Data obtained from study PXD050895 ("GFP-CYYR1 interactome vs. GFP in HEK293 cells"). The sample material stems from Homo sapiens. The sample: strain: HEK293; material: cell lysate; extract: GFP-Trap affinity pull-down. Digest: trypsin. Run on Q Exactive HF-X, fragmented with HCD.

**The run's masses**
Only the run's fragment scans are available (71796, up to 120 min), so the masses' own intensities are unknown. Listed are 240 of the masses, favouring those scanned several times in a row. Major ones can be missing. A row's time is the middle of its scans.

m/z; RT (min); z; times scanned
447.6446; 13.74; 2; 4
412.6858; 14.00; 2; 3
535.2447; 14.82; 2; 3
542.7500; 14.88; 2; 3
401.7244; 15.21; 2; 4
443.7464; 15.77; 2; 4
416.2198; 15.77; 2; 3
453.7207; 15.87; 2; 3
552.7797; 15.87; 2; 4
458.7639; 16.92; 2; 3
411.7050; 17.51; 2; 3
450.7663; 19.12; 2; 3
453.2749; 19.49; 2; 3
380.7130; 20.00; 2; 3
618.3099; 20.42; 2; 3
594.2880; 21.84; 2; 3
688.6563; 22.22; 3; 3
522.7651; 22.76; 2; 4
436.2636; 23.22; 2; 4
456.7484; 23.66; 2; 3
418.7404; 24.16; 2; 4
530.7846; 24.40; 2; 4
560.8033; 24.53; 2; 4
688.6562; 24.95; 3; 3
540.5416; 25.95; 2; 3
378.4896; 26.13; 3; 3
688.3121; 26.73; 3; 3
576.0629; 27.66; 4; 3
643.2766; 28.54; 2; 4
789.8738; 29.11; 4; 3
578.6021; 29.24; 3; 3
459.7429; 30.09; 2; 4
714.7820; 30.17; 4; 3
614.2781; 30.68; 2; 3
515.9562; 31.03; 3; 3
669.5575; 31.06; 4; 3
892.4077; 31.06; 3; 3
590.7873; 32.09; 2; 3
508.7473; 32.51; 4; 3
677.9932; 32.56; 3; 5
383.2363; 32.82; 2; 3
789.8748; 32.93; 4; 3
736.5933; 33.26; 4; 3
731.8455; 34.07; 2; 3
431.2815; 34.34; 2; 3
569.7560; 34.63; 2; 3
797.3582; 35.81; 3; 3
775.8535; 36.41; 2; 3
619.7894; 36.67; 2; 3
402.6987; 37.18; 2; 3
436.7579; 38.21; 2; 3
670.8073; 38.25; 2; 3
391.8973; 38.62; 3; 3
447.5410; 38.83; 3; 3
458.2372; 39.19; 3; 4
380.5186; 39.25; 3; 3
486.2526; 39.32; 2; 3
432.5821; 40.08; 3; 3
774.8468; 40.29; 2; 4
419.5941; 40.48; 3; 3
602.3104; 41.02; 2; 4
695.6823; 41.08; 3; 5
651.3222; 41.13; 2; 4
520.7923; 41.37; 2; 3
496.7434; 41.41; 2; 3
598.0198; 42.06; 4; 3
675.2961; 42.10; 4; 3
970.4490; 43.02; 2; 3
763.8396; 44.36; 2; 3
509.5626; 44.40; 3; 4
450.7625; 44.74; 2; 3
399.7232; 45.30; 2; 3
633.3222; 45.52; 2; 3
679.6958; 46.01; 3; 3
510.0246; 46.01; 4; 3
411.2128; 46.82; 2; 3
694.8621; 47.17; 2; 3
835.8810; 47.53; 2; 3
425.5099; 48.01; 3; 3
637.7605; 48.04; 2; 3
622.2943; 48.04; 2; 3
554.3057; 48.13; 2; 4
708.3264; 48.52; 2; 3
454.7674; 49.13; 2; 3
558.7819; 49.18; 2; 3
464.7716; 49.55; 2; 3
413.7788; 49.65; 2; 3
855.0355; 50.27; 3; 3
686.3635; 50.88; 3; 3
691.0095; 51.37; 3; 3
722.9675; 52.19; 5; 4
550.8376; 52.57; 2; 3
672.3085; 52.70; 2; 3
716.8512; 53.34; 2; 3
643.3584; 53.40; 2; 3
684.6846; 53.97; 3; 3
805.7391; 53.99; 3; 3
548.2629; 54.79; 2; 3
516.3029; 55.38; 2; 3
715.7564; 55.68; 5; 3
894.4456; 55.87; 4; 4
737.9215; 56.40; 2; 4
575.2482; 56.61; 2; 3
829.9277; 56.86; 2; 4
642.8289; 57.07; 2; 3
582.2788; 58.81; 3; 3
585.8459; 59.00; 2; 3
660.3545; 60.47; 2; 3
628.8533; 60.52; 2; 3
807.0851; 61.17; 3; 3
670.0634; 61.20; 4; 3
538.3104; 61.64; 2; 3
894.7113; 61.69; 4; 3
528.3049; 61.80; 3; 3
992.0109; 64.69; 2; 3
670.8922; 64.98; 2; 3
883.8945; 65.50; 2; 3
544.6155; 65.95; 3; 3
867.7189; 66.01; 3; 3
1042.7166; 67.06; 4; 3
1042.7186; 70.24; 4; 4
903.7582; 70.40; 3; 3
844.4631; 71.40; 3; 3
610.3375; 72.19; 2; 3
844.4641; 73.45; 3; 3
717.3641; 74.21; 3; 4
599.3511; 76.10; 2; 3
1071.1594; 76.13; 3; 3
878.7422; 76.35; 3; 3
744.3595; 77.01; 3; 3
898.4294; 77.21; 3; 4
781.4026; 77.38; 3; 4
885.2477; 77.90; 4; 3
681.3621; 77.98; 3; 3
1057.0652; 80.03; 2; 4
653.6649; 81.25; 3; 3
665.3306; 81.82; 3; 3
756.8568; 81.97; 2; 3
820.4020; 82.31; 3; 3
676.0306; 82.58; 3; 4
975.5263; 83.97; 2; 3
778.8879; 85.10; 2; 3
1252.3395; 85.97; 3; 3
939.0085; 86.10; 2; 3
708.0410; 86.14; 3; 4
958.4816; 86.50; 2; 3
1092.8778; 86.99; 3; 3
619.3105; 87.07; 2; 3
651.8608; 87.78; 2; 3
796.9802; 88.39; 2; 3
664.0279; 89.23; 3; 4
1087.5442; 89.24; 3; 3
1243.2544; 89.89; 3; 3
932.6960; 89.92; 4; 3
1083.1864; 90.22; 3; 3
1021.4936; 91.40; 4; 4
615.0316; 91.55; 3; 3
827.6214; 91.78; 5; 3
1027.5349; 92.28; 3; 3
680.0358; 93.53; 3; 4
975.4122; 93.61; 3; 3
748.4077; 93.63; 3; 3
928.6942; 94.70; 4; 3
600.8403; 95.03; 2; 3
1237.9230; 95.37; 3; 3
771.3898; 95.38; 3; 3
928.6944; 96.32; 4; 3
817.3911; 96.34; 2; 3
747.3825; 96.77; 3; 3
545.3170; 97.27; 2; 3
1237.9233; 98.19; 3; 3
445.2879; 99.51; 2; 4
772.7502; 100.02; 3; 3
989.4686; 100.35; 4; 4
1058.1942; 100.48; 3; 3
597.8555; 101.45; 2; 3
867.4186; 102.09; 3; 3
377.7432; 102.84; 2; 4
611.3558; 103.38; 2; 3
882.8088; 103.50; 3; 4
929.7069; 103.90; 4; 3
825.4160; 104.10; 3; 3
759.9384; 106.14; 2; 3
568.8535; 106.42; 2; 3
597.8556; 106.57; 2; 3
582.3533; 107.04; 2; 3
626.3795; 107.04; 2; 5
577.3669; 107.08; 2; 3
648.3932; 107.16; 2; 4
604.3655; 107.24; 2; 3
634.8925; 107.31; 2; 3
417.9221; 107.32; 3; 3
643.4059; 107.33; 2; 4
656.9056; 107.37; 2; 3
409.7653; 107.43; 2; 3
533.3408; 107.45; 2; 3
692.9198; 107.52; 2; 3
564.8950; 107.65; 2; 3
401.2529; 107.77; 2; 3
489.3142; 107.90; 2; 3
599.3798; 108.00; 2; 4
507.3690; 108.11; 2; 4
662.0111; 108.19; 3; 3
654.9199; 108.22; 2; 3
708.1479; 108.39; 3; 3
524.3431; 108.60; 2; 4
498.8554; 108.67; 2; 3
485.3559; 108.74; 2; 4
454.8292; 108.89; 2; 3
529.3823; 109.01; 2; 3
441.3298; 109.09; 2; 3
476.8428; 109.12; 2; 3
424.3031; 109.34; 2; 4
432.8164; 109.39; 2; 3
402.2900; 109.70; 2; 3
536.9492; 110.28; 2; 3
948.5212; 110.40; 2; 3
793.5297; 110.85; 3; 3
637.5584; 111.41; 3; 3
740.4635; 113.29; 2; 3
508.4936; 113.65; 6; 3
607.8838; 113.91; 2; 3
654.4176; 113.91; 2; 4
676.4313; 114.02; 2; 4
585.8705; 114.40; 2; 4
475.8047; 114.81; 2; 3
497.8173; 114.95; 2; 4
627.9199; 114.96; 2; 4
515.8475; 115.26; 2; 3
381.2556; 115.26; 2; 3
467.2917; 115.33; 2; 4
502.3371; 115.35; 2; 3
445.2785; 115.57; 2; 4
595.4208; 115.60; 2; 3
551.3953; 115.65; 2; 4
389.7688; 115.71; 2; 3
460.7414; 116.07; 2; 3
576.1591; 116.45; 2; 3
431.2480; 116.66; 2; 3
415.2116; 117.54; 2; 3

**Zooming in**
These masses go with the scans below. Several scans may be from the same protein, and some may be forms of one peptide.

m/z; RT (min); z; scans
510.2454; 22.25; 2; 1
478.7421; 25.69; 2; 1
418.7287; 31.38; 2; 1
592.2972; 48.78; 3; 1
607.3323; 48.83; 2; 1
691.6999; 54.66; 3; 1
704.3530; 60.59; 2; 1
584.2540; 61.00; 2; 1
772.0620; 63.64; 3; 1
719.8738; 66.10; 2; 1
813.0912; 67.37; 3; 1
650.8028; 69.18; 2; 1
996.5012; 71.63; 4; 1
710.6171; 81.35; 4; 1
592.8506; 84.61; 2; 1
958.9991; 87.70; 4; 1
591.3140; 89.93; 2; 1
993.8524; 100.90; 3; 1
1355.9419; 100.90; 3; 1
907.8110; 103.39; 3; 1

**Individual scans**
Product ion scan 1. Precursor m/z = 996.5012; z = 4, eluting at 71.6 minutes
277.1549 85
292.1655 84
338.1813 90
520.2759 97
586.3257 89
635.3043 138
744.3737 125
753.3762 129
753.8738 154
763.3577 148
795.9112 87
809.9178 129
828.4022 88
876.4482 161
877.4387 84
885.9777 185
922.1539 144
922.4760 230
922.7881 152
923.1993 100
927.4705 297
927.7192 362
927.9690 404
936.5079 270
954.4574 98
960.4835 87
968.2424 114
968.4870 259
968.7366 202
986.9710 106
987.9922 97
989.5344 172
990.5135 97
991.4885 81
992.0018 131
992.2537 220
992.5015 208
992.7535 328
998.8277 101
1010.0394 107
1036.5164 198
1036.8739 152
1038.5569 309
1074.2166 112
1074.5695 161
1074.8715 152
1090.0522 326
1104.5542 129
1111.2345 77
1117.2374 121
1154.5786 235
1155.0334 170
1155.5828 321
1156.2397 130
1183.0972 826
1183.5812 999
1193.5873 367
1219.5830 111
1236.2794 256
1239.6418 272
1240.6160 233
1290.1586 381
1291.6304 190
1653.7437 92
Proposed sequence: LYKDDQLLDDGKTLGECGFTSQTARPQAPATVGLAFR
Assignment confidence: very high
Protein: Elongin-B (ELOB, Q15370)
Ion assignments:
277.1549 85 b2
292.1655 84 internal YK
338.1813 90 n/a
520.2759 97 b4
586.3257 89 n/a
635.3043 138 b5
744.3737 125 b13-H2O^2+
753.3762 129 b13^2+
753.8738 154 b13^2+ M+1
763.3577 148 b6
795.9112 87 n/a
809.9178 129 b14^2+
828.4022 88 n/a
876.4482 161 b7
877.4387 84 n/a
885.9777 185 y17^2+
922.1539 144 y27^3+
922.4760 230 n/a
922.7881 152 n/a
923.1993 100 n/a
927.4705 297 y35^4+
927.7192 362 y35^4+ M+1
927.9690 404 y35^4+ M+2
936.5079 270 y18^2+
954.4574 98 b17^2+
960.4835 87 y28^3+
968.2424 114 n/a
968.4870 259 n/a
968.7366 202 n/a
986.9710 106 n/a
987.9922 97 n/a
989.5344 172 b8
990.5135 97 n/a
991.4885 81 n/a
992.0018 131 parent-H2O^4+
992.2537 220 parent-NH3^4+
992.5015 208 parent-NH3^4+ M+1
992.7535 328 parent-NH3^4+ M+2
998.8277 101 y29^3+
1010.0394 107 y19^2+
1036.5164 198 y30^3+
1036.8739 152 n/a
1038.5569 309 y20^2+
1074.2166 112 y31^3+
1074.5695 161 n/a
1074.8715 152 n/a
1090.0522 326 y21^2+
1104.5542 129 b9
1111.2345 77 n/a
1117.2374 121 n/a
1154.5786 235 y22^2+
1155.0334 170 n/a
1155.5828 321 n/a
1156.2397 130 n/a
1183.0972 826 y23^2+
1183.5812 999 n/a
1193.5873 367 y34^3+
1219.5830 111 b10
1236.2794 256 y35^3+
1239.6418 272 y24^2+
1240.6160 233 n/a
1290.1586 381 y25^2+
1291.6304 190 n/a
1653.7437 92 n/a

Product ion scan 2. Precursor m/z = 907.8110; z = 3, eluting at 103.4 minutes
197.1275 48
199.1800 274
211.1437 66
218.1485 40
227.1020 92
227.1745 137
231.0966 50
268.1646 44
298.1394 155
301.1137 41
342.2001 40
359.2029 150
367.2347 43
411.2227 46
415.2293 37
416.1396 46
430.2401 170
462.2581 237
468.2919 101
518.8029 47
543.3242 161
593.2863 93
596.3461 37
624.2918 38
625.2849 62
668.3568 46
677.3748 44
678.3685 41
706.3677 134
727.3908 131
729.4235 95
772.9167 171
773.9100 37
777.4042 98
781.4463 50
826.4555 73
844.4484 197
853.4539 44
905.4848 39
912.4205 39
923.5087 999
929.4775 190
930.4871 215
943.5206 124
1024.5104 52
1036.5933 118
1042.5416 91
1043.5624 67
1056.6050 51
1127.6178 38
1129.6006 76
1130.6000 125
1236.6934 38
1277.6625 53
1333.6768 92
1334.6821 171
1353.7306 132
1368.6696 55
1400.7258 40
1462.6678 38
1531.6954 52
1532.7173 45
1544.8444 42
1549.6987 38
Proposed sequence: EAPGSLLLCSAPSAAPEALVDSVIAPSR
Assignment confidence: high
Protein: Alpha-ketoglutarate-dependent dioxygenase alkB homolog 4 (ALKBH4, Q9NXW9)
Ion assignments:
197.1275 48 n/a
199.1800 274 n/a
211.1437 66 n/a
218.1485 40 n/a
227.1020 92 n/a
227.1745 137 n/a
231.0966 50 n/a
268.1646 44 n/a
298.1394 155 b3
301.1137 41 n/a
342.2001 40 n/a
359.2029 150 y3
367.2347 43 n/a
411.2227 46 internal PEAL
415.2293 37 n/a
416.1396 46 n/a
430.2401 170 y4
462.2581 237 n/a
468.2919 101 n/a
518.8029 47 n/a
543.3242 161 y5
593.2863 93 n/a
596.3461 37 n/a
624.2918 38 n/a
625.2849 62 n/a
668.3568 46 b7
677.3748 44 y13^2+
678.3685 41 n/a
706.3677 134 n/a
727.3908 131 n/a
729.4235 95 y7
772.9167 171 n/a
773.9100 37 n/a
777.4042 98 n/a
781.4463 50 b8
826.4555 73 n/a
844.4484 197 y8
853.4539 44 n/a
905.4848 39 n/a
912.4205 39 n/a
923.5087 999 n/a
929.4775 190 n/a
930.4871 215 n/a
943.5206 124 y9
1024.5104 52 b11-H2O
1036.5933 118 n/a
1042.5416 91 n/a
1043.5624 67 n/a
1056.6050 51 y10
1127.6178 38 n/a
1129.6006 76 n/a
1130.6000 125 n/a
1236.6934 38 n/a
1277.6625 53 n/a
1333.6768 92 n/a
1334.6821 171 n/a
1353.7306 132 y13
1368.6696 55 b15
1400.7258 40 n/a
1462.6678 38 n/a
1531.6954 52 n/a
1532.7173 45 n/a
1544.8444 42 n/a
1549.6987 38 n/a

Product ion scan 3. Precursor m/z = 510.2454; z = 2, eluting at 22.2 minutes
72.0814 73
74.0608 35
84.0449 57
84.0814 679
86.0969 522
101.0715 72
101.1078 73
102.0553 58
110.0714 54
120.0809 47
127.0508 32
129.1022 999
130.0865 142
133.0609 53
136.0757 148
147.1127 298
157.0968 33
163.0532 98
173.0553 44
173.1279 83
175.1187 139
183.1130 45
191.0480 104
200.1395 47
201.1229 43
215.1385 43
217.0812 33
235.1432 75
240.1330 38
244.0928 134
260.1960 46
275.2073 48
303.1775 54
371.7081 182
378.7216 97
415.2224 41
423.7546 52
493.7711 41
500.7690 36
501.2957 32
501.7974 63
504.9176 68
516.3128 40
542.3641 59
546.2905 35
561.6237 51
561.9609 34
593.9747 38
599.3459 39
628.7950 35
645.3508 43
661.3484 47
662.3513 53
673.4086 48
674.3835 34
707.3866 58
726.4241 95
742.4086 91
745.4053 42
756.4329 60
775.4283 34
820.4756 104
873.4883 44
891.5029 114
Proposed sequence: SCSPELQQK
Assignment confidence: very high
Protein: Carbonyl reductase [NADPH] 1 (CBR1, P16152)
Ion assignments:
72.0814 73 n/a
74.0608 35 n/a
84.0449 57 imm E-H2O
84.0814 679 imm K-NH3
86.0969 522 imm L/I
101.0715 72 imm Q
101.1078 73 imm K
102.0553 58 imm E
110.0714 54 n/a
120.0809 47 n/a
127.0508 32 n/a
129.1022 999 y1-H2O
130.0865 142 y1-NH3
133.0609 53 n/a
136.0757 148 n/a
147.1127 298 y1
157.0968 33 n/a
163.0532 98 a2
173.0553 44 n/a
173.1279 83 n/a
175.1187 139 n/a
183.1130 45 n/a
191.0480 104 b2
200.1395 47 n/a
201.1229 43 n/a
215.1385 43 n/a
217.0812 33 n/a
235.1432 75 n/a
240.1330 38 n/a
244.0928 134 n/a
260.1960 46 n/a
275.2073 48 n/a
303.1775 54 n/a
371.7081 182 y6^2+
378.7216 97 n/a
415.2224 41 y7^2+
423.7546 52 n/a
493.7711 41 n/a
500.7690 36 n/a
501.2957 32 n/a
501.7974 63 n/a
504.9176 68 n/a
516.3128 40 y4
542.3641 59 n/a
546.2905 35 n/a
561.6237 51 n/a
561.9609 34 n/a
593.9747 38 n/a
599.3459 39 n/a
628.7950 35 n/a
645.3508 43 y5
661.3484 47 n/a
662.3513 53 n/a
673.4086 48 n/a
674.3835 34 n/a
707.3866 58 n/a
726.4241 95 n/a
742.4086 91 y6
745.4053 42 n/a
756.4329 60 n/a
775.4283 34 n/a
820.4756 104 n/a
873.4883 44 n/a
891.5029 114 n/a

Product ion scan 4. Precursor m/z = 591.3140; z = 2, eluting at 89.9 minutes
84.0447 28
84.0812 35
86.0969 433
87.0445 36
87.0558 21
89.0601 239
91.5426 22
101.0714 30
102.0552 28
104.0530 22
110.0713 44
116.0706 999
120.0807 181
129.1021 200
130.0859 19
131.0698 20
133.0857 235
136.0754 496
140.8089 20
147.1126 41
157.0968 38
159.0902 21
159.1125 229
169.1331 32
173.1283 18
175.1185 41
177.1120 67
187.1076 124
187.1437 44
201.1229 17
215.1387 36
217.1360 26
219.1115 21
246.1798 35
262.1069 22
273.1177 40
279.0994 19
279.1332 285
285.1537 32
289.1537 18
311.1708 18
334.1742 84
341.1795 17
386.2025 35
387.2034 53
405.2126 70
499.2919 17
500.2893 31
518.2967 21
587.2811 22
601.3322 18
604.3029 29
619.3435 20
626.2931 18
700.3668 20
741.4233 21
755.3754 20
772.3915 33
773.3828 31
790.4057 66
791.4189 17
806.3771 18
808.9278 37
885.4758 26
Proposed sequence: no peptide assigned

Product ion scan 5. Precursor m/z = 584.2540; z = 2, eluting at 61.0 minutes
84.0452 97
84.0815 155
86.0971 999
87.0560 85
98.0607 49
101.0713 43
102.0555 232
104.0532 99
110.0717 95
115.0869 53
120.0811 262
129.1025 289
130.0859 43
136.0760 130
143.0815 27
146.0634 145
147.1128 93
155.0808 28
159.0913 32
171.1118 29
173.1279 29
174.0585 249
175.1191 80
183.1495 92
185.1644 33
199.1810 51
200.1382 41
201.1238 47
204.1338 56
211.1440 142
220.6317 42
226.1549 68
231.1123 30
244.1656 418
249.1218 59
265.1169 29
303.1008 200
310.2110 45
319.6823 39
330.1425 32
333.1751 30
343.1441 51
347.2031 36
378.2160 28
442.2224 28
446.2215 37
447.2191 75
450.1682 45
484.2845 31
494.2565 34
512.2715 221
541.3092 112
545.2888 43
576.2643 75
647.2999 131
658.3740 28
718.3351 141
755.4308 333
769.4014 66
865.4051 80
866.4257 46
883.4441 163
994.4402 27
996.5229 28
Proposed sequence: (ac)-MEFAAENEGK
Assignment confidence: very high
Protein: Box C/D snoRNA protein 1 (ZNHIT6, Q9NWK9)
Ion assignments:
84.0452 97 imm E-H2O
84.0815 155 imm K-NH3
86.0971 999 n/a
87.0560 85 imm N
98.0607 49 n/a
101.0713 43 n/a
102.0555 232 imm E
104.0532 99 imm M
110.0717 95 n/a
115.0869 53 n/a
120.0811 262 imm F
129.1025 289 y1-H2O
130.0859 43 y1-NH3
136.0760 130 n/a
143.0815 27 n/a
146.0634 145 a1
147.1128 93 y1
155.0808 28 n/a
159.0913 32 n/a
171.1118 29 n/a
173.1279 29 n/a
174.0585 249 b1
175.1191 80 n/a
183.1495 92 n/a
185.1644 33 n/a
199.1810 51 n/a
200.1382 41 n/a
201.1238 47 n/a
204.1338 56 y2
211.1440 142 n/a
220.6317 42 n/a
226.1549 68 n/a
231.1123 30 n/a
244.1656 418 n/a
249.1218 59 n/a
265.1169 29 n/a
303.1008 200 b2
310.2110 45 n/a
319.6823 39 n/a
330.1425 32 n/a
333.1751 30 y3
343.1441 51 n/a
347.2031 36 n/a
378.2160 28 n/a
442.2224 28 n/a
446.2215 37 n/a
447.2191 75 y4
450.1682 45 b3
484.2845 31 n/a
494.2565 34 n/a
512.2715 221 n/a
541.3092 112 n/a
545.2888 43 n/a
576.2643 75 y5
647.2999 131 y6
658.3740 28 n/a
718.3351 141 y7
755.4308 333 n/a
769.4014 66 n/a
865.4051 80 y8
866.4257 46 n/a
883.4441 163 n/a
994.4402 27 y9
996.5229 28 n/a

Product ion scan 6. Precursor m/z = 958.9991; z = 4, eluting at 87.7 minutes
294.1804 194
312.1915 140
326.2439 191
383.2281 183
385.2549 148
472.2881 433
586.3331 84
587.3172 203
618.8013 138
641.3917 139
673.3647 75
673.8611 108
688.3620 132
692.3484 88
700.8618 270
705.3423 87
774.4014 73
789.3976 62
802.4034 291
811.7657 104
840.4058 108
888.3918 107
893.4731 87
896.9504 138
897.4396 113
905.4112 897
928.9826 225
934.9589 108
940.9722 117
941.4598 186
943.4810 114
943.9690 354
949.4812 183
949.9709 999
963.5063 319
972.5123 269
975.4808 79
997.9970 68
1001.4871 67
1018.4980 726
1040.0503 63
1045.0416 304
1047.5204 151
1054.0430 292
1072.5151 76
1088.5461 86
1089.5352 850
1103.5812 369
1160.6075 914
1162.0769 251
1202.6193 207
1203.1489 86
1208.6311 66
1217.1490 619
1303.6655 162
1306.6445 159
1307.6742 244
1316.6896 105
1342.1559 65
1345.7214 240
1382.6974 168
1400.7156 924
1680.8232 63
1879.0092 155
Proposed sequence: LLVVTDPRADHQPLTEASYVNLPTIALCNTDSPLR
Assignment confidence: very high
Protein: Small ribosomal subunit protein uS2 (RPSA, P08865) (or a close relative)
Ion assignments:
294.1804 194 internal PLT-H2O
312.1915 140 internal PLT
326.2439 191 b3
383.2281 183 internal PTIA
385.2549 148 y3
472.2881 433 y4
586.3331 84 n/a
587.3172 203 y5
618.8013 138 n/a
641.3917 139 b6
673.3647 75 b12^2+
673.8611 108 b12^2+ M+1
688.3620 132 y6
692.3484 88 y13-NH3^2+
700.8618 270 y13^2+
705.3423 87 internal PRADHQ
774.4014 73 n/a
789.3976 62 n/a
802.4034 291 y7
811.7657 104 b22^3+
840.4058 108 n/a
888.3918 107 y8-NH3
893.4731 87 b16^2+
896.9504 138 n/a
897.4396 113 n/a
905.4112 897 y8
928.9826 225 n/a
934.9589 108 n/a
940.9722 117 n/a
941.4598 186 n/a
943.4810 114 n/a
943.9690 354 n/a
949.4812 183 n/a
949.9709 999 n/a
963.5063 319 b18-H2O^2+
972.5123 269 b18^2+
975.4808 79 n/a
997.9970 68 n/a
1001.4871 67 n/a
1018.4980 726 y9
1040.0503 63 n/a
1045.0416 304 b19-H2O^2+
1047.5204 151 n/a
1054.0430 292 b19^2+
1072.5151 76 y10-NH3
1088.5461 86 n/a
1089.5352 850 y10
1103.5812 369 b20^2+
1160.6075 914 b21^2+
1162.0769 251 n/a
1202.6193 207 y11
1203.1489 86 n/a
1208.6311 66 b22-NH3^2+
1217.1490 619 b22^2+
1303.6655 162 y12
1306.6445 159 n/a
1307.6742 244 b24-NH3^2+
1316.6896 105 n/a
1342.1559 65 n/a
1345.7214 240 b12
1382.6974 168 y13-H2O
1400.7156 924 y13
1680.8232 63 n/a
1879.0092 155 n/a

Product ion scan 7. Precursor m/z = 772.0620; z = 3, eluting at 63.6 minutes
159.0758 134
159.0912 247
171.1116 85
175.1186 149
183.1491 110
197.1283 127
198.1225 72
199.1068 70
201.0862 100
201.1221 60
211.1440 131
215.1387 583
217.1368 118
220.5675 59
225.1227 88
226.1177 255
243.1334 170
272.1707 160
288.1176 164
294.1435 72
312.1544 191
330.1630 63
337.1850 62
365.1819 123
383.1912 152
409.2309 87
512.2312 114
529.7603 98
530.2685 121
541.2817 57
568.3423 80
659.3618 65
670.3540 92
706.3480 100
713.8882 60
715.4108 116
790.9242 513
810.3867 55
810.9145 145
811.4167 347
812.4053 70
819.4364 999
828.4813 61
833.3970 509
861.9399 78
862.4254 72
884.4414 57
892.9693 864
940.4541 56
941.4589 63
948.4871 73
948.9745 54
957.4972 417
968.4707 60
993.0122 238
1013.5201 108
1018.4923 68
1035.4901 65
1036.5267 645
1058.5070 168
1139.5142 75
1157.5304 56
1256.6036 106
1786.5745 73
Proposed sequence: ELSAEFGPGGRQQELGQELLR
Assignment confidence: very high
Protein: Alpha-ketoglutarate-dependent dioxygenase alkB homolog 4 (ALKBH4, Q9NXW9)
Ion assignments:
159.0758 134 internal SA
159.0912 247 n/a
171.1116 85 internal LG
175.1186 149 y1
183.1491 110 n/a
197.1283 127 n/a
198.1225 72 n/a
199.1068 70 n/a
201.0862 100 internal AE
201.1221 60 internal LS
211.1440 131 n/a
215.1387 583 a2
217.1368 118 n/a
220.5675 59 n/a
225.1227 88 b2-H2O
226.1177 255 n/a
243.1334 170 b2
272.1707 160 n/a
288.1176 164 internal SAE
294.1435 72 n/a
312.1544 191 b3-H2O
330.1630 63 b3
337.1850 62 n/a
365.1819 123 n/a
383.1912 152 b4-H2O
409.2309 87 n/a
512.2312 114 b5-H2O
529.7603 98 n/a
530.2685 121 n/a
541.2817 57 n/a
568.3423 80 n/a
659.3618 65 n/a
670.3540 92 n/a
706.3480 100 n/a
713.8882 60 y12^2+
715.4108 116 y6
790.9242 513 y14^2+
810.3867 55 n/a
810.9145 145 y15-NH3^2+
811.4167 347 n/a
812.4053 70 n/a
819.4364 999 y15^2+
828.4813 61 y7
833.3970 509 n/a
861.9399 78 n/a
862.4254 72 n/a
884.4414 57 n/a
892.9693 864 y16^2+
940.4541 56 n/a
941.4589 63 n/a
948.4871 73 y17-H2O^2+
948.9745 54 y17-NH3^2+
957.4972 417 y17^2+
968.4707 60 n/a
993.0122 238 y18^2+
1013.5201 108 n/a
1018.4923 68 n/a
1035.4901 65 n/a
1036.5267 645 y19^2+
1058.5070 168 n/a
1139.5142 75 n/a
1157.5304 56 n/a
1256.6036 106 n/a
1786.5745 73 n/a
Probable co-eluting peptide: ENFCNIHVSLVPQPSSTGEQK, 3+, precursor 772.04. Ions: 833.3970: y8, 1058.5070: y10, 1157.5304: b10, 1256.6036: b11

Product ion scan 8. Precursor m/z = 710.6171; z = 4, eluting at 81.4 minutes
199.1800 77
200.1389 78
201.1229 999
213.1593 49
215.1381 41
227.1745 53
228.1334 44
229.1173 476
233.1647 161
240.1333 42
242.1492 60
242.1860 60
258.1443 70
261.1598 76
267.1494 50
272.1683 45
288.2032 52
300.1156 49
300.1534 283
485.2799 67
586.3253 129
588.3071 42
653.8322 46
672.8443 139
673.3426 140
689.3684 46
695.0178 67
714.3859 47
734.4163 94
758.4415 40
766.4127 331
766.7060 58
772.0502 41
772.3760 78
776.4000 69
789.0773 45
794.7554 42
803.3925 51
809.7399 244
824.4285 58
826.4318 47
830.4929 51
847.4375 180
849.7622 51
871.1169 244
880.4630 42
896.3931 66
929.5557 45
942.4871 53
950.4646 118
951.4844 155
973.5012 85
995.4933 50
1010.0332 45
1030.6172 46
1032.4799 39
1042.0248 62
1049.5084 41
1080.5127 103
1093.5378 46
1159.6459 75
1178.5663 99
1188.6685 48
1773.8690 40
Proposed sequence: DLAILQCHGELDPM(ox)VPVRFGALTAEK
Assignment confidence: high
Protein: Acyl-protein thioesterase 2 (LYPLA2, O95372)
Ion assignments:
199.1800 77 internal IL-CO
200.1389 78 n/a
201.1229 999 a2
213.1593 49 n/a
215.1381 41 internal LT
227.1745 53 internal IL
228.1334 44 n/a
229.1173 476 b2
233.1647 161 n/a
240.1333 42 n/a
242.1492 60 internal LQ
242.1860 60 n/a
258.1443 70 y2-H2O
261.1598 76 n/a
267.1494 50 n/a
272.1683 45 n/a
288.2032 52 n/a
300.1156 49 n/a
300.1534 283 b3
485.2799 67 n/a
586.3253 129 y11-NH3^2+
588.3071 42 b11-H2O^2+
653.8322 46 n/a
672.8443 139 n/a
673.3426 140 n/a
689.3684 46 n/a
695.0178 67 y19^3+
714.3859 47 n/a
734.4163 94 y14-CH4SO^2+
758.4415 40 n/a
766.4127 331 y14^2+
766.7060 58 n/a
772.0502 41 y21^3+
772.3760 78 n/a
776.4000 69 n/a
789.0773 45 n/a
794.7554 42 n/a
803.3925 51 n/a
809.7399 244 y22^3+
824.4285 58 n/a
826.4318 47 n/a
830.4929 51 n/a
847.4375 180 y23^3+
849.7622 51 n/a
871.1169 244 y24^3+
880.4630 42 y16^2+
896.3931 66 n/a
929.5557 45 n/a
942.4871 53 n/a
950.4646 118 n/a
951.4844 155 b9
973.5012 85 y18^2+
995.4933 50 n/a
1010.0332 45 y19-CH4SO^2+
1030.6172 46 n/a
1032.4799 39 n/a
1042.0248 62 y19^2+
1049.5084 41 n/a
1080.5127 103 b10
1093.5378 46 y20^2+
1159.6459 75 n/a
1178.5663 99 n/a
1188.6685 48 y11
1773.8690 40 n/a

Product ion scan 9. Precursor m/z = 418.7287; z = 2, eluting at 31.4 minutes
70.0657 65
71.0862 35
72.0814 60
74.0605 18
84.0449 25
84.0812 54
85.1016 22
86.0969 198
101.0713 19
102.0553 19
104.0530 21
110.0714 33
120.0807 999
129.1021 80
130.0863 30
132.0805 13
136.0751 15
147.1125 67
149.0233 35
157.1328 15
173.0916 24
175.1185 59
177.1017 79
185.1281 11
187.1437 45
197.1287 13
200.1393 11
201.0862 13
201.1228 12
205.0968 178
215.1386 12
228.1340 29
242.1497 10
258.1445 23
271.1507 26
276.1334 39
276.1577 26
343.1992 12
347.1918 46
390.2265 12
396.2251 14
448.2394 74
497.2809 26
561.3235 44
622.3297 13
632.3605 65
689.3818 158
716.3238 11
Proposed sequence: FGALTAEK
Assignment confidence: very high
Protein: Acyl-protein thioesterase 2 (LYPLA2, O95372)
Ion assignments:
70.0657 65 n/a
71.0862 35 n/a
72.0814 60 n/a
74.0605 18 imm T
84.0449 25 imm E-H2O
84.0812 54 imm K-NH3
85.1016 22 n/a
86.0969 198 imm L/I
101.0713 19 n/a
102.0553 19 imm E
104.0530 21 n/a
110.0714 33 n/a
120.0807 999 imm F
129.1021 80 y1-H2O
130.0863 30 y1-NH3
132.0805 13 n/a
136.0751 15 n/a
147.1125 67 y1
149.0233 35 n/a
157.1328 15 internal AL-CO
173.0916 24 internal TA
175.1185 59 n/a
177.1017 79 a2
185.1281 11 internal AL
187.1437 45 internal LT-CO
197.1287 13 internal LT-H2O
200.1393 11 n/a
201.0862 13 internal AE
201.1228 12 n/a
205.0968 178 b2
215.1386 12 internal LT
228.1340 29 n/a
242.1497 10 internal GAL
258.1445 23 y2-H2O
271.1507 26 n/a
276.1334 39 b3
276.1577 26 y2
343.1992 12 internal GALT
347.1918 46 y3
390.2265 12 n/a
396.2251 14 n/a
448.2394 74 y4
497.2809 26 n/a
561.3235 44 y5
622.3297 13 n/a
632.3605 65 y6
689.3818 158 y7
716.3238 11 n/a

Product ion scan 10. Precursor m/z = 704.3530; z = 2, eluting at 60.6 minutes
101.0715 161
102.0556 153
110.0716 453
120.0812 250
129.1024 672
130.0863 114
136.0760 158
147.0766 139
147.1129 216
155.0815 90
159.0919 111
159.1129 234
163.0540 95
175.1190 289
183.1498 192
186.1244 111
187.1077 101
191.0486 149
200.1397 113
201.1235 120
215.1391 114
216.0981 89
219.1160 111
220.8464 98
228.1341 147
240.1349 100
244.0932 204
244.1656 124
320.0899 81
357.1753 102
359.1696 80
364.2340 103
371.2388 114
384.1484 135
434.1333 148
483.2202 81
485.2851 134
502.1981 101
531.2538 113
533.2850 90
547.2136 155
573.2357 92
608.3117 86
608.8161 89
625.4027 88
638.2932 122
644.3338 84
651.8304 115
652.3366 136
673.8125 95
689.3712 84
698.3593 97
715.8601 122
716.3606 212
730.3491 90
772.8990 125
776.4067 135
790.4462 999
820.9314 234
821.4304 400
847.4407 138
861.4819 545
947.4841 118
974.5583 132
Proposed sequence: SCENLAPFNTALK
Assignment confidence: very high
Protein: Aminoacyl tRNA synthase complex-interacting multifunctional protein 2 (AIMP2, Q13155)
Ion assignments:
101.0715 161 n/a
102.0556 153 imm E
110.0716 453 n/a
120.0812 250 imm F
129.1024 672 y1-H2O
130.0863 114 y1-NH3
136.0760 158 n/a
147.0766 139 n/a
147.1129 216 y1
155.0815 90 n/a
159.0919 111 n/a
159.1129 234 n/a
163.0540 95 a2
175.1190 289 n/a
183.1498 192 n/a
186.1244 111 n/a
187.1077 101 n/a
191.0486 149 b2
200.1397 113 n/a
201.1235 120 n/a
215.1391 114 n/a
216.0981 89 n/a
219.1160 111 n/a
220.8464 98 n/a
228.1341 147 n/a
240.1349 100 n/a
244.0932 204 n/a
244.1656 124 n/a
320.0899 81 b3
357.1753 102 internal ENL
359.1696 80 internal PFN
364.2340 103 n/a
371.2388 114 n/a
384.1484 135 n/a
434.1333 148 b4
483.2202 81 n/a
485.2851 134 n/a
502.1981 101 n/a
531.2538 113 internal PFNTA
533.2850 90 n/a
547.2136 155 b5
573.2357 92 n/a
608.3117 86 n/a
608.8161 89 n/a
625.4027 88 n/a
638.2932 122 n/a
644.3338 84 n/a
651.8304 115 y12-H2O^2+
652.3366 136 y12-H2O^2+ M+1
673.8125 95 n/a
689.3712 84 n/a
698.3593 97 n/a
715.8601 122 n/a
716.3606 212 n/a
730.3491 90 n/a
772.8990 125 n/a
776.4067 135 n/a
790.4462 999 y7
820.9314 234 n/a
821.4304 400 n/a
847.4407 138 n/a
861.4819 545 y8
947.4841 118 n/a
974.5583 132 y9

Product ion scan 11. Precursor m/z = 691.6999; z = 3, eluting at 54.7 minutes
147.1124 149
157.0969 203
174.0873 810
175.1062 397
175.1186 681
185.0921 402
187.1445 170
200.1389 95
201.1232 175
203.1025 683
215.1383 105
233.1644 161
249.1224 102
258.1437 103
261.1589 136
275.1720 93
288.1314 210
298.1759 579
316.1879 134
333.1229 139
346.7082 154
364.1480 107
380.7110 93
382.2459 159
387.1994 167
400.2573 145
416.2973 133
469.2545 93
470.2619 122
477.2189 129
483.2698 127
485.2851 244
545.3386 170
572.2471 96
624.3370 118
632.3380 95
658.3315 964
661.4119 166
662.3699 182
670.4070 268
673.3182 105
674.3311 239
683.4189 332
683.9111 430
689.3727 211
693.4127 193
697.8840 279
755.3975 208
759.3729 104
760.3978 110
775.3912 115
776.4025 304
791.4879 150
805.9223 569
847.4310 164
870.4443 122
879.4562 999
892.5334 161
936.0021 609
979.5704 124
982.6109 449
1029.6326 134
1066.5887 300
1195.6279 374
Proposed sequence: TTIFTDAKESSTVFELKR
Assignment confidence: very high
Protein: Elongin-B (ELOB, Q15370)
Ion assignments:
147.1124 149 n/a
157.0969 203 n/a
174.0873 810 n/a
175.1062 397 a2
175.1186 681 y1
185.0921 402 b2-H2O
187.1445 170 internal TI-CO
200.1389 95 y3-NH3^2+
201.1232 175 internal TV
203.1025 683 b2
215.1383 105 internal TI
233.1644 161 internal IF-CO
249.1224 102 internal FT
258.1437 103 internal KE
261.1589 136 internal IF
275.1720 93 n/a
288.1314 210 n/a
298.1759 579 b3-H2O
316.1879 134 b3
333.1229 139 n/a
346.7082 154 y5^2+
364.1480 107 internal FTD
380.7110 93 n/a
382.2459 159 n/a
387.1994 167 n/a
400.2573 145 n/a
416.2973 133 y3
469.2545 93 n/a
470.2619 122 n/a
477.2189 129 n/a
483.2698 127 n/a
485.2851 244 n/a
545.3386 170 y4
572.2471 96 n/a
624.3370 118 y16^3+
632.3380 95 n/a
658.3315 964 n/a
661.4119 166 n/a
662.3699 182 y11^2+
670.4070 268 n/a
673.3182 105 n/a
674.3311 239 n/a
683.4189 332 n/a
683.9111 430 n/a
689.3727 211 y12-NH3^2+
693.4127 193 n/a
697.8840 279 y12^2+
755.3975 208 y13^2+
759.3729 104 n/a
760.3978 110 n/a
775.3912 115 n/a
776.4025 304 n/a
791.4879 150 n/a
805.9223 569 y14^2+
847.4310 164 n/a
870.4443 122 y15-H2O^2+
879.4562 999 y15^2+
892.5334 161 y7
936.0021 609 y16^2+
979.5704 124 n/a
982.6109 449 n/a
1029.6326 134 n/a
1066.5887 300 y9
1195.6279 374 y10

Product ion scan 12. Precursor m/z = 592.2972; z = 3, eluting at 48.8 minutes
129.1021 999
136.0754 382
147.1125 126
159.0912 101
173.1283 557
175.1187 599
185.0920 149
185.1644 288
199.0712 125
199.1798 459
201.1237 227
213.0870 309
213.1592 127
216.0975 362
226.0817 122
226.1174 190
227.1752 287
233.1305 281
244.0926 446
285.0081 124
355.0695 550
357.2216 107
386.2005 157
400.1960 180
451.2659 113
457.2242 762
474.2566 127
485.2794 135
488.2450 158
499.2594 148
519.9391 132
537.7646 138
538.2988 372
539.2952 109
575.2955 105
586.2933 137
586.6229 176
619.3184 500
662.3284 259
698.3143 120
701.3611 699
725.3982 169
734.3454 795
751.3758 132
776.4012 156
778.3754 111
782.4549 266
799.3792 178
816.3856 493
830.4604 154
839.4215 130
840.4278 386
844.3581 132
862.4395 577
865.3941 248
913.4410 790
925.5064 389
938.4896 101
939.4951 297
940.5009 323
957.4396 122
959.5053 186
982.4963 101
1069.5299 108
Proposed sequence: SLRFDDKPDYSYLR
Assignment confidence: very high
Protein: Casein kinase I isoform epsilon (CSNK1E, P49674) (or a close relative)
Ion assignments:
129.1021 999 n/a
136.0754 382 imm Y
147.1125 126 n/a
159.0912 101 n/a
173.1283 557 a2
175.1187 599 y1
185.0920 149 internal PD-CO
185.1644 288 n/a
199.0712 125 n/a
199.1798 459 n/a
201.1237 227 b2
213.0870 309 internal PD
213.1592 127 n/a
216.0975 362 n/a
226.0817 122 n/a
226.1174 190 n/a
227.1752 287 n/a
233.1305 281 n/a
244.0926 446 n/a
285.0081 124 n/a
355.0695 550 n/a
357.2216 107 b3
386.2005 157 n/a
400.1960 180 n/a
451.2659 113 y3
457.2242 762 y7^2+
474.2566 127 n/a
485.2794 135 n/a
488.2450 158 n/a
499.2594 148 n/a
519.9391 132 n/a
537.7646 138 b9^2+
538.2988 372 y4
539.2952 109 n/a
575.2955 105 n/a
586.2933 137 parent-H2O^3+
586.6229 176 parent-NH3^3+
619.3184 500 b5
662.3284 259 n/a
698.3143 120 n/a
701.3611 699 y5
725.3982 169 n/a
734.3454 795 b6
751.3758 132 n/a
776.4012 156 n/a
778.3754 111 n/a
782.4549 266 n/a
799.3792 178 n/a
816.3856 493 y6
830.4604 154 n/a
839.4215 130 n/a
840.4278 386 n/a
844.3581 132 n/a
862.4395 577 b7
865.3941 248 n/a
913.4410 790 y7
925.5064 389 n/a
938.4896 101 n/a
939.4951 297 n/a
940.5009 323 n/a
957.4396 122 n/a
959.5053 186 n/a
982.4963 101 n/a
1069.5299 108 n/a

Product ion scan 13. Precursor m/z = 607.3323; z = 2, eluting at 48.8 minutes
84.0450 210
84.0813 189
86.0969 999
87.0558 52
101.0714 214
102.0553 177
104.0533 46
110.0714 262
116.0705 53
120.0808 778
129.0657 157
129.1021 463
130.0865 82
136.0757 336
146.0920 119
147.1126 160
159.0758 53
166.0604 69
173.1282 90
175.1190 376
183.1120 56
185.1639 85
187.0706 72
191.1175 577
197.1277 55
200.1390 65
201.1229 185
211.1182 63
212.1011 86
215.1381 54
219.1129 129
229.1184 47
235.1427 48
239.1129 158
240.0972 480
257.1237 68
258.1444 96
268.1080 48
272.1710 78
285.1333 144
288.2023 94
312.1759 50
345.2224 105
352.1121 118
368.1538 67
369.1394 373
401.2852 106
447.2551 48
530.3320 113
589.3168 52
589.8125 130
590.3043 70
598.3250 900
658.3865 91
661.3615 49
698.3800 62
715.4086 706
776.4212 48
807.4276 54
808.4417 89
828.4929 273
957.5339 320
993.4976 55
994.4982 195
Against scan 7, this peptide measures about 1100.51 Da lighter. Recurring here: scan 7's y1, y6 and y7.
Proposed sequence: QQELGQELLR
Assignment confidence: very high
Protein: Alpha-ketoglutarate-dependent dioxygenase alkB homolog 4 (ALKBH4, Q9NXW9)
Ion assignments:
84.0450 210 imm E-H2O
84.0813 189 n/a
86.0969 999 imm L/I
87.0558 52 n/a
101.0714 214 a1
102.0553 177 imm E
104.0533 46 n/a
110.0714 262 n/a
116.0705 53 n/a
120.0808 778 n/a
129.0657 157 n/a
129.1021 463 n/a
130.0865 82 n/a
136.0757 336 n/a
146.0920 119 n/a
147.1126 160 n/a
159.0758 53 n/a
166.0604 69 n/a
173.1282 90 n/a
175.1190 376 y1
183.1120 56 n/a
185.1639 85 n/a
187.0706 72 n/a
191.1175 577 n/a
197.1277 55 n/a
200.1390 65 n/a
201.1229 185 n/a
211.1182 63 n/a
212.1011 86 n/a
215.1381 54 n/a
219.1129 129 n/a
229.1184 47 n/a
235.1427 48 n/a
239.1129 158 b2-H2O
240.0972 480 b2-NH3
257.1237 68 b2
258.1444 96 n/a
268.1080 48 n/a
272.1710 78 n/a
285.1333 144 n/a
288.2023 94 y2
312.1759 50 n/a
345.2224 105 n/a
352.1121 118 n/a
368.1538 67 b3-H2O
369.1394 373 b3-NH3
401.2852 106 y3
447.2551 48 n/a
530.3320 113 y4
589.3168 52 n/a
589.8125 130 n/a
590.3043 70 n/a
598.3250 900 parent-H2O^2+
658.3865 91 y5
661.3615 49 n/a
698.3800 62 y6-NH3
715.4086 706 y6
776.4212 48 n/a
807.4276 54 n/a
808.4417 89 n/a
828.4929 273 y7
957.5339 320 y8
993.4976 55 n/a
994.4982 195 n/a

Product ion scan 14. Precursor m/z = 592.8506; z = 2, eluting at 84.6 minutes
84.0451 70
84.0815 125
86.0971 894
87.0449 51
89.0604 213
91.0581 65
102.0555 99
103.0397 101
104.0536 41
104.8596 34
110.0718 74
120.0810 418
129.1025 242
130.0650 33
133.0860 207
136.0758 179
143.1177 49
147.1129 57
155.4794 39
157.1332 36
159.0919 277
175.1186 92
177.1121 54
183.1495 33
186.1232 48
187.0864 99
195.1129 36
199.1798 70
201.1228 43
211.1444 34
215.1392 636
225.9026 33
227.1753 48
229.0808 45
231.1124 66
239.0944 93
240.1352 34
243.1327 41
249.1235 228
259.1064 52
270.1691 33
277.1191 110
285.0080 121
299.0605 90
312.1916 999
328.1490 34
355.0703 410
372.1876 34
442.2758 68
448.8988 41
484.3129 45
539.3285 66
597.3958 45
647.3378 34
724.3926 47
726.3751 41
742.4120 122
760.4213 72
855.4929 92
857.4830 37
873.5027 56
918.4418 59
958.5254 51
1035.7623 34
Proposed sequence: EFLEKLLPPV
Assignment confidence: high
Protein: Acyl-protein thioesterase 2 (LYPLA2, O95372)
Ion assignments:
84.0451 70 imm E-H2O
84.0815 125 imm K-NH3
86.0971 894 imm L/I
87.0449 51 n/a
89.0604 213 n/a
91.0581 65 n/a
102.0555 99 a1
103.0397 101 n/a
104.0536 41 n/a
104.8596 34 n/a
110.0718 74 n/a
120.0810 418 imm F
129.1025 242 n/a
130.0650 33 n/a
133.0860 207 n/a
136.0758 179 n/a
143.1177 49 n/a
147.1129 57 n/a
155.4794 39 n/a
157.1332 36 n/a
159.0919 277 n/a
175.1186 92 n/a
177.1121 54 n/a
183.1495 33 internal LP-CO
186.1232 48 n/a
187.0864 99 n/a
195.1129 36 internal PP
199.1798 70 internal LL-CO
201.1228 43 n/a
211.1444 34 internal LP
215.1392 636 y2
225.9026 33 n/a
227.1753 48 internal LL
229.0808 45 n/a
231.1124 66 n/a
239.0944 93 n/a
240.1352 34 n/a
243.1327 41 internal LE
249.1235 228 a2
259.1064 52 b2-H2O
270.1691 33 n/a
277.1191 110 b2
285.0080 121 n/a
299.0605 90 n/a
312.1916 999 y3
328.1490 34 n/a
355.0703 410 n/a
372.1876 34 b3-H2O
442.2758 68 n/a
448.8988 41 n/a
484.3129 45 internal LEKL
539.3285 66 n/a
597.3958 45 n/a
647.3378 34 b5
724.3926 47 n/a
726.3751 41 n/a
742.4120 122 b6-H2O
760.4213 72 b6
855.4929 92 b7-H2O
857.4830 37 n/a
873.5027 56 b7
918.4418 59 n/a
958.5254 51 n/a
1035.7623 34 n/a

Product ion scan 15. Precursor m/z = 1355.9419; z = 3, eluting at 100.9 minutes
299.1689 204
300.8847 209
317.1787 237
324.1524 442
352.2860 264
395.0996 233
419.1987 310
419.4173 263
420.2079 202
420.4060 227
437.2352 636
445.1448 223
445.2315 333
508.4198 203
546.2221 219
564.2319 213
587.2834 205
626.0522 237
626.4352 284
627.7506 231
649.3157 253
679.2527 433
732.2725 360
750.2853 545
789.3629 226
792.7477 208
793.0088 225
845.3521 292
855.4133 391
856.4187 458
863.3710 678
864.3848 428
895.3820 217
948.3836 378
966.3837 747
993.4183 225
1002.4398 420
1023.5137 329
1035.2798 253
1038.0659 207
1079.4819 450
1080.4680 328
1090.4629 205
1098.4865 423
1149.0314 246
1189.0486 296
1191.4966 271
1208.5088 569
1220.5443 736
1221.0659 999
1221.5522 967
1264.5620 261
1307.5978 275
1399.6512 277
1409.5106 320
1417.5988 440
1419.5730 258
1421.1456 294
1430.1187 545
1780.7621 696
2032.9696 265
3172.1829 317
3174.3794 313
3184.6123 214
Proposed sequence: ADDTFEALCIEPFSSPPELPDVM(ox)KPQDSGSSANEQAVQ
Assignment confidence: high
Protein: Elongin-B (ELOB, Q15370)
Ion assignments:
299.1689 204 y3-H2O
300.8847 209 n/a
317.1787 237 y3
324.1524 442 internal PPE
352.2860 264 n/a
395.0996 233 n/a
419.1987 310 n/a
419.4173 263 n/a
420.2079 202 n/a
420.4060 227 n/a
437.2352 636 internal PPEL
445.1448 223 n/a
445.2315 333 y4
508.4198 203 n/a
546.2221 219 n/a
564.2319 213 n/a
587.2834 205 internal PDVM(ox)K
626.0522 237 n/a
626.4352 284 n/a
627.7506 231 n/a
649.3157 253 internal PPELPD
679.2527 433 b6
732.2725 360 b7-H2O
750.2853 545 b7
789.3629 226 n/a
792.7477 208 n/a
793.0088 225 n/a
845.3521 292 b8-H2O
855.4133 391 n/a
856.4187 458 n/a
863.3710 678 b8
864.3848 428 n/a
895.3820 217 n/a
948.3836 378 b9-H2O
966.3837 747 b9
993.4183 225 n/a
1002.4398 420 y19^2+
1023.5137 329 n/a
1035.2798 253 n/a
1038.0659 207 n/a
1079.4819 450 b10
1080.4680 328 n/a
1090.4629 205 n/a
1098.4865 423 n/a
1149.0314 246 n/a
1189.0486 296 n/a
1191.4966 271 n/a
1208.5088 569 b11
1220.5443 736 y23^2+
1221.0659 999 n/a
1221.5522 967 n/a
1264.5620 261 n/a
1307.5978 275 y25^2+
1399.6512 277 n/a
1409.5106 320 n/a
1417.5988 440 y14
1419.5730 258 n/a
1421.1456 294 y27-NH3^2+
1430.1187 545 n/a
1780.7621 696 n/a
2032.9696 265 n/a
3172.1829 317 n/a
3174.3794 313 n/a
3184.6123 214 n/a

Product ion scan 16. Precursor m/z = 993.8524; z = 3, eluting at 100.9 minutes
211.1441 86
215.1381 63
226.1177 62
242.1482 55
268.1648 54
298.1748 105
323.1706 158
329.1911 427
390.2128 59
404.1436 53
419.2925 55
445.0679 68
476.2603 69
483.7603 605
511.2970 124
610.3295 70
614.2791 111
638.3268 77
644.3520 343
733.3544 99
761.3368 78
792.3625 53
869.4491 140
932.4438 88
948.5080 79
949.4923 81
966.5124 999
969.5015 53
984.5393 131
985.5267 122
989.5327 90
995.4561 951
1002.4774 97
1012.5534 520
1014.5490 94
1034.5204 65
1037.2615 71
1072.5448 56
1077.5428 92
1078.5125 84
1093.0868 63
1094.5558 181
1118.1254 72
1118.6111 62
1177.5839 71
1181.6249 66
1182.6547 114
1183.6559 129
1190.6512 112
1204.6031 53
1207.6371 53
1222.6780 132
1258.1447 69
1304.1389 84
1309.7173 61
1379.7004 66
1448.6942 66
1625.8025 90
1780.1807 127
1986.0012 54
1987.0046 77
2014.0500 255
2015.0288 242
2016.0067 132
Proposed sequence: (ac)-AALGRPFSGLPLSGGSDFLQPPQPAFPGR
Assignment confidence: high
Protein: Coiled-coil domain-containing protein 117 (CCDC117, Q8IWD4)
Ion assignments:
211.1441 86 internal LP
215.1381 63 n/a
226.1177 62 internal QP
242.1482 55 internal LQ
268.1648 54 internal GLP
298.1748 105 b3
323.1706 158 internal QPP
329.1911 427 y3
390.2128 59 n/a
404.1436 53 n/a
419.2925 55 n/a
445.0679 68 n/a
476.2603 69 y4
483.7603 605 y9^2+
511.2970 124 b5
610.3295 70 n/a
614.2791 111 n/a
638.3268 77 internal PPQPAF
644.3520 343 y6
733.3544 99 n/a
761.3368 78 n/a
792.3625 53 n/a
869.4491 140 y8
932.4438 88 n/a
948.5080 79 n/a
949.4923 81 y9-NH3
966.5124 999 y9
969.5015 53 n/a
984.5393 131 n/a
985.5267 122 n/a
989.5327 90 n/a
995.4561 951 n/a
1002.4774 97 n/a
1012.5534 520 b10
1014.5490 94 n/a
1034.5204 65 n/a
1037.2615 71 n/a
1072.5448 56 n/a
1077.5428 92 y10-NH3
1078.5125 84 n/a
1093.0868 63 n/a
1094.5558 181 y10
1118.1254 72 n/a
1118.6111 62 n/a
1177.5839 71 y23-H2O^2+
1181.6249 66 n/a
1182.6547 114 n/a
1183.6559 129 n/a
1190.6512 112 n/a
1204.6031 53 n/a
1207.6371 53 y11
1222.6780 132 b12
1258.1447 69 n/a
1304.1389 84 n/a
1309.7173 61 b13
1379.7004 66 n/a
1448.6942 66 n/a
1625.8025 90 b17
1780.1807 127 n/a
1986.0012 54 n/a
1987.0046 77 n/a
2014.0500 255 b20
2015.0288 242 n/a
2016.0067 132 n/a

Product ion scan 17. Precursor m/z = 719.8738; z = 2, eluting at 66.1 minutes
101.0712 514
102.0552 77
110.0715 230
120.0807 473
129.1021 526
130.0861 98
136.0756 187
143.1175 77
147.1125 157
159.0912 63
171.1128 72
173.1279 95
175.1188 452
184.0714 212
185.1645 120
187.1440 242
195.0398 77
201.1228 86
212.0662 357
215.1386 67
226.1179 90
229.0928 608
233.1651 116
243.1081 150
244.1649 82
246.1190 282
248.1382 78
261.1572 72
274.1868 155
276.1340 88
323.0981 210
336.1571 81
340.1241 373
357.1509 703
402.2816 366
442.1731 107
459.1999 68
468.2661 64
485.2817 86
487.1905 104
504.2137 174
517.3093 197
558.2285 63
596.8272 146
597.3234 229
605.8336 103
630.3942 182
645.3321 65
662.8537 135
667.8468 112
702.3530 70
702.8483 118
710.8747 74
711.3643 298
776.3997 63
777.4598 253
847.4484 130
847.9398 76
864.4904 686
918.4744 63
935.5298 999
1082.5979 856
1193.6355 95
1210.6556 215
Proposed sequence: not identified

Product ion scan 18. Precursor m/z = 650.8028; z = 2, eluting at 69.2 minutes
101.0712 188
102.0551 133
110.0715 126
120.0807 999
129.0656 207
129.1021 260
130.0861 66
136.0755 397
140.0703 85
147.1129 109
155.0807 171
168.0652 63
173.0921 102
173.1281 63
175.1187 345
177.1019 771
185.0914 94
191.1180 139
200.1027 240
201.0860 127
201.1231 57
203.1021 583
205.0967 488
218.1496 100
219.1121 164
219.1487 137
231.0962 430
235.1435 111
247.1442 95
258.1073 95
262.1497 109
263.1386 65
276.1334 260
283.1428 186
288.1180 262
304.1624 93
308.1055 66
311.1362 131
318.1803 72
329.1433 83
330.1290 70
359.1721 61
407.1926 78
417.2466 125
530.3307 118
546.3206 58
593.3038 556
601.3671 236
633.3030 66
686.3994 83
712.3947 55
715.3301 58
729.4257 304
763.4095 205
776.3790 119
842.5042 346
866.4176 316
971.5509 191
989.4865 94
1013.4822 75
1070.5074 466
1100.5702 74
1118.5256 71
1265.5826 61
Proposed sequence: TEGFCGLPSFSR
Assignment confidence: very high
Protein: Alpha-ketoglutarate-dependent dioxygenase alkB homolog 4 (ALKBH4, Q9NXW9)
Ion assignments:
101.0712 188 n/a
102.0551 133 imm E
110.0715 126 n/a
120.0807 999 imm F
129.0656 207 n/a
129.1021 260 n/a
130.0861 66 n/a
136.0755 397 n/a
140.0703 85 n/a
147.1129 109 n/a
155.0807 171 n/a
168.0652 63 n/a
173.0921 102 n/a
173.1281 63 n/a
175.1187 345 y1
177.1019 771 n/a
185.0914 94 n/a
191.1180 139 n/a
200.1027 240 n/a
201.0860 127 n/a
201.1231 57 n/a
203.1021 583 a2
205.0967 488 n/a
218.1496 100 n/a
219.1121 164 n/a
219.1487 137 n/a
231.0962 430 b2
235.1435 111 n/a
247.1442 95 n/a
258.1073 95 n/a
262.1497 109 y2
263.1386 65 n/a
276.1334 260 n/a
283.1428 186 n/a
288.1180 262 b3
304.1624 93 n/a
308.1055 66 internal GFC
311.1362 131 n/a
318.1803 72 n/a
329.1433 83 n/a
330.1290 70 n/a
359.1721 61 n/a
407.1926 78 n/a
417.2466 125 n/a
530.3307 118 n/a
546.3206 58 n/a
593.3038 556 y5
601.3671 236 n/a
633.3030 66 n/a
686.3994 83 n/a
712.3947 55 n/a
715.3301 58 n/a
729.4257 304 n/a
763.4095 205 y7
776.3790 119 n/a
842.5042 346 n/a
866.4176 316 y8
971.5509 191 n/a
989.4865 94 n/a
1013.4822 75 y9
1070.5074 466 y10
1100.5702 74 n/a
1118.5256 71 n/a
1265.5826 61 n/a
Probable co-eluting peptide: AGAEELQALLER, 2+, precursor 650.35. Ions: 129.0656: b2, 200.1027: b3, 304.1624: y2, 329.1433: b4, 417.2466: y3, 530.3307: y4, 601.3671: y5, 729.4257: y6, 842.5042: y7, 971.5509: y8

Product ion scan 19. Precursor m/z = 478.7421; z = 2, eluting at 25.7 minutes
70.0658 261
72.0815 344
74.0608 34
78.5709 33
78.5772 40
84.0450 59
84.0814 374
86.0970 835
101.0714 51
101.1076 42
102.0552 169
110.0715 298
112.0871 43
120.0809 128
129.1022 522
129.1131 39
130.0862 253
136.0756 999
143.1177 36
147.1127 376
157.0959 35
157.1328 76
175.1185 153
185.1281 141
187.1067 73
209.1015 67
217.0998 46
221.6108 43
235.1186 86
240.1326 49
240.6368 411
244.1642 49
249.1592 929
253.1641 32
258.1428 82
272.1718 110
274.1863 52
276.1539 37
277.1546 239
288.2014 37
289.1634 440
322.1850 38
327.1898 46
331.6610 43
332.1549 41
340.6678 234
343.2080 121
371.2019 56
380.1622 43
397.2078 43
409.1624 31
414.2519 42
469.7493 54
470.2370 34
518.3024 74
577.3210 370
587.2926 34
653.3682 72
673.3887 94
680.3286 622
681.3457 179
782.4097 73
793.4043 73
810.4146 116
Proposed sequence: YICPHAPR
Assignment confidence: very high
Protein: Acyl-protein thioesterase 2 (LYPLA2, O95372)
Ion assignments:
70.0658 261 imm P
72.0815 344 n/a
74.0608 34 n/a
78.5709 33 n/a
78.5772 40 n/a
84.0450 59 n/a
84.0814 374 n/a
86.0970 835 imm L/I
101.0714 51 n/a
101.1076 42 n/a
102.0552 169 n/a
110.0715 298 imm H
112.0871 43 imm R-NH3
120.0809 128 n/a
129.1022 522 n/a
129.1131 39 imm R
130.0862 253 n/a
136.0756 999 imm Y
143.1177 36 n/a
147.1127 376 n/a
157.0959 35 n/a
157.1328 76 n/a
175.1185 153 y1
185.1281 141 n/a
187.1067 73 n/a
209.1015 67 internal HA
217.0998 46 internal IC
221.6108 43 n/a
235.1186 86 internal PH
240.1326 49 n/a
240.6368 411 y4^2+
244.1642 49 n/a
249.1592 929 a2
253.1641 32 n/a
258.1428 82 n/a
272.1718 110 y2
274.1863 52 n/a
276.1539 37 n/a
277.1546 239 b2
288.2014 37 n/a
289.1634 440 y5^2+
322.1850 38 n/a
327.1898 46 n/a
331.6610 43 n/a
332.1549 41 y6-NH3^2+
340.6678 234 y6^2+
343.2080 121 y3
371.2019 56 n/a
380.1622 43 b3
397.2078 43 y7^2+
409.1624 31 internal CPHA
414.2519 42 n/a
469.7493 54 n/a
470.2370 34 n/a
518.3024 74 n/a
577.3210 370 y5
587.2926 34 n/a
653.3682 72 n/a
673.3887 94 n/a
680.3286 622 y6
681.3457 179 n/a
782.4097 73 n/a
793.4043 73 y7
810.4146 116 n/a

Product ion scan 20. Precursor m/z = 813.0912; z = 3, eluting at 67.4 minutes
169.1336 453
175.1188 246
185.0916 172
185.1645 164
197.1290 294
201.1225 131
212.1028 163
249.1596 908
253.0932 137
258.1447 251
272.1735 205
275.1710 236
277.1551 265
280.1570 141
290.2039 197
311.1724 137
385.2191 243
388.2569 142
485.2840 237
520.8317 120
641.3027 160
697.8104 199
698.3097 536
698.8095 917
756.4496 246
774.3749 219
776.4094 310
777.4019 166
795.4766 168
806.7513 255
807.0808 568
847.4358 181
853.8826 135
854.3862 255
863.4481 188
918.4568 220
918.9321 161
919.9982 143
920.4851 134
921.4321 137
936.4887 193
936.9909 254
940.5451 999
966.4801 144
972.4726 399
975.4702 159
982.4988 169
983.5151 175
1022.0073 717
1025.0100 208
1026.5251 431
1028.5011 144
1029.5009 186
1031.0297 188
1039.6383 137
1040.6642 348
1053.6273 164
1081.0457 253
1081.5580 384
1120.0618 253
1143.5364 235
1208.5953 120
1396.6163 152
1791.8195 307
Proposed sequence: LYTTSPNVEESYLPSPDVLKGK
Assignment confidence: low
Protein: Inactive phospholipase C-like protein 2 (PLCL2, Q9UPR0), if the peptide is right
Ion assignments:
169.1336 453 n/a
175.1188 246 n/a
185.0916 172 n/a
185.1645 164 n/a
197.1290 294 n/a
201.1225 131 n/a
212.1028 163 n/a
249.1596 908 a2
253.0932 137 n/a
258.1447 251 n/a
272.1735 205 n/a
275.1710 236 n/a
277.1551 265 b2
280.1570 141 n/a
290.2039 197 n/a
311.1724 137 internal PNV
385.2191 243 n/a
388.2569 142 n/a
485.2840 237 n/a
520.8317 120 n/a
641.3027 160 n/a
697.8104 199 n/a
698.3097 536 n/a
698.8095 917 n/a
756.4496 246 y7
774.3749 219 n/a
776.4094 310 n/a
777.4019 166 n/a
795.4766 168 n/a
806.7513 255 n/a
807.0808 568 parent-H2O^3+
847.4358 181 n/a
853.8826 135 n/a
854.3862 255 n/a
863.4481 188 n/a
918.4568 220 n/a
918.9321 161 n/a
919.9982 143 n/a
920.4851 134 n/a
921.4321 137 n/a
936.4887 193 y17^2+
936.9909 254 y17^2+ M+1
940.5451 999 y9
966.4801 144 n/a
972.4726 399 n/a
975.4702 159 n/a
982.4988 169 n/a
983.5151 175 n/a
1022.0073 717 y19-NH3^2+
1025.0100 208 n/a
1026.5251 431 n/a
1028.5011 144 n/a
1029.5009 186 n/a
1031.0297 188 n/a
1039.6383 137 n/a
1040.6642 348 n/a
1053.6273 164 y10
1081.0457 253 y20^2+
1081.5580 384 n/a
1120.0618 253 n/a
1143.5364 235 n/a
1208.5953 120 n/a
1396.6163 152 n/a
1791.8195 307 n/a

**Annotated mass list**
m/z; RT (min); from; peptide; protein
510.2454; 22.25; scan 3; SCSPELQQK; CBR1
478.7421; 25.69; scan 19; YICPHAPR; LYPLA2
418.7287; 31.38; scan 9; FGALTAEK; LYPLA2
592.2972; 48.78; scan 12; SLRFDDKPDYSYLR; CSNK1E (or a close relative)
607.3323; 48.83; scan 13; QQELGQELLR; ALKBH4
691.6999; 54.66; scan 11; TTIFTDAKESSTVFELKR; ELOB
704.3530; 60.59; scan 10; SCENLAPFNTALK; AIMP2
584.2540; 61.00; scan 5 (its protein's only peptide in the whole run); (ac)-MEFAAENEGK; ZNHIT6 (rests on one peptide)
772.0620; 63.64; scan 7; ELSAEFGPGGRQQELGQELLR; ALKBH4
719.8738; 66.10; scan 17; no label; -
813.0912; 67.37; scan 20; LYTTSPNVEESYLPSPDVLKGK (uncertain); PLCL2, if the peptide is right
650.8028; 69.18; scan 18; TEGFCGLPSFSR; ALKBH4
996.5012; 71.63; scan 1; LYKDDQLLDDGKTLGECGFTSQTARPQAPATVGLAFR; ELOB
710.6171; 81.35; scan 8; DLAILQCHGELDPM(ox)VPVRFGALTAEK; LYPLA2
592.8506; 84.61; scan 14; EFLEKLLPPV; LYPLA2
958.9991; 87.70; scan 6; LLVVTDPRADHQPLTEASYVNLPTIALCNTDSPLR; RPSA (or a close relative)
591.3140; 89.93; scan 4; no label; -
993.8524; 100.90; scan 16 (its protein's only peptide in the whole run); (ac)-AALGRPFSGLPLSGGSDFLQPPQPAFPGR; CCDC117 (rests on one peptide)
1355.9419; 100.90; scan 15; ADDTFEALCIEPFSSPPELPDVM(ox)KPQDSGSSANEQAVQ; ELOB
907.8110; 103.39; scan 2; EAPGSLLLCSAPSAAPEALVDSVIAPSR; ALKBH4

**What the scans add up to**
- Scans 1, 11 and 15: 3 peptides of Elongin-B (ELOB, Q15370). These scans cover residues 12-29 and 44-118 of its 118 residues.
- Scans 2, 7, 13 and 18: 4 peptides of Alpha-ketoglutarate-dependent dioxygenase alkB homolog 4 (ALKBH4, Q9NXW9). These scans cover residues 122-133, 196-223 and 272-292 of its 302 residues.
- Scans 8, 9, 14 and 19: 4 peptides of Acyl-protein thioesterase 2 (LYPLA2, O95372). These scans cover residues 54-61, 165-190 and 222-231 of its 231 residues.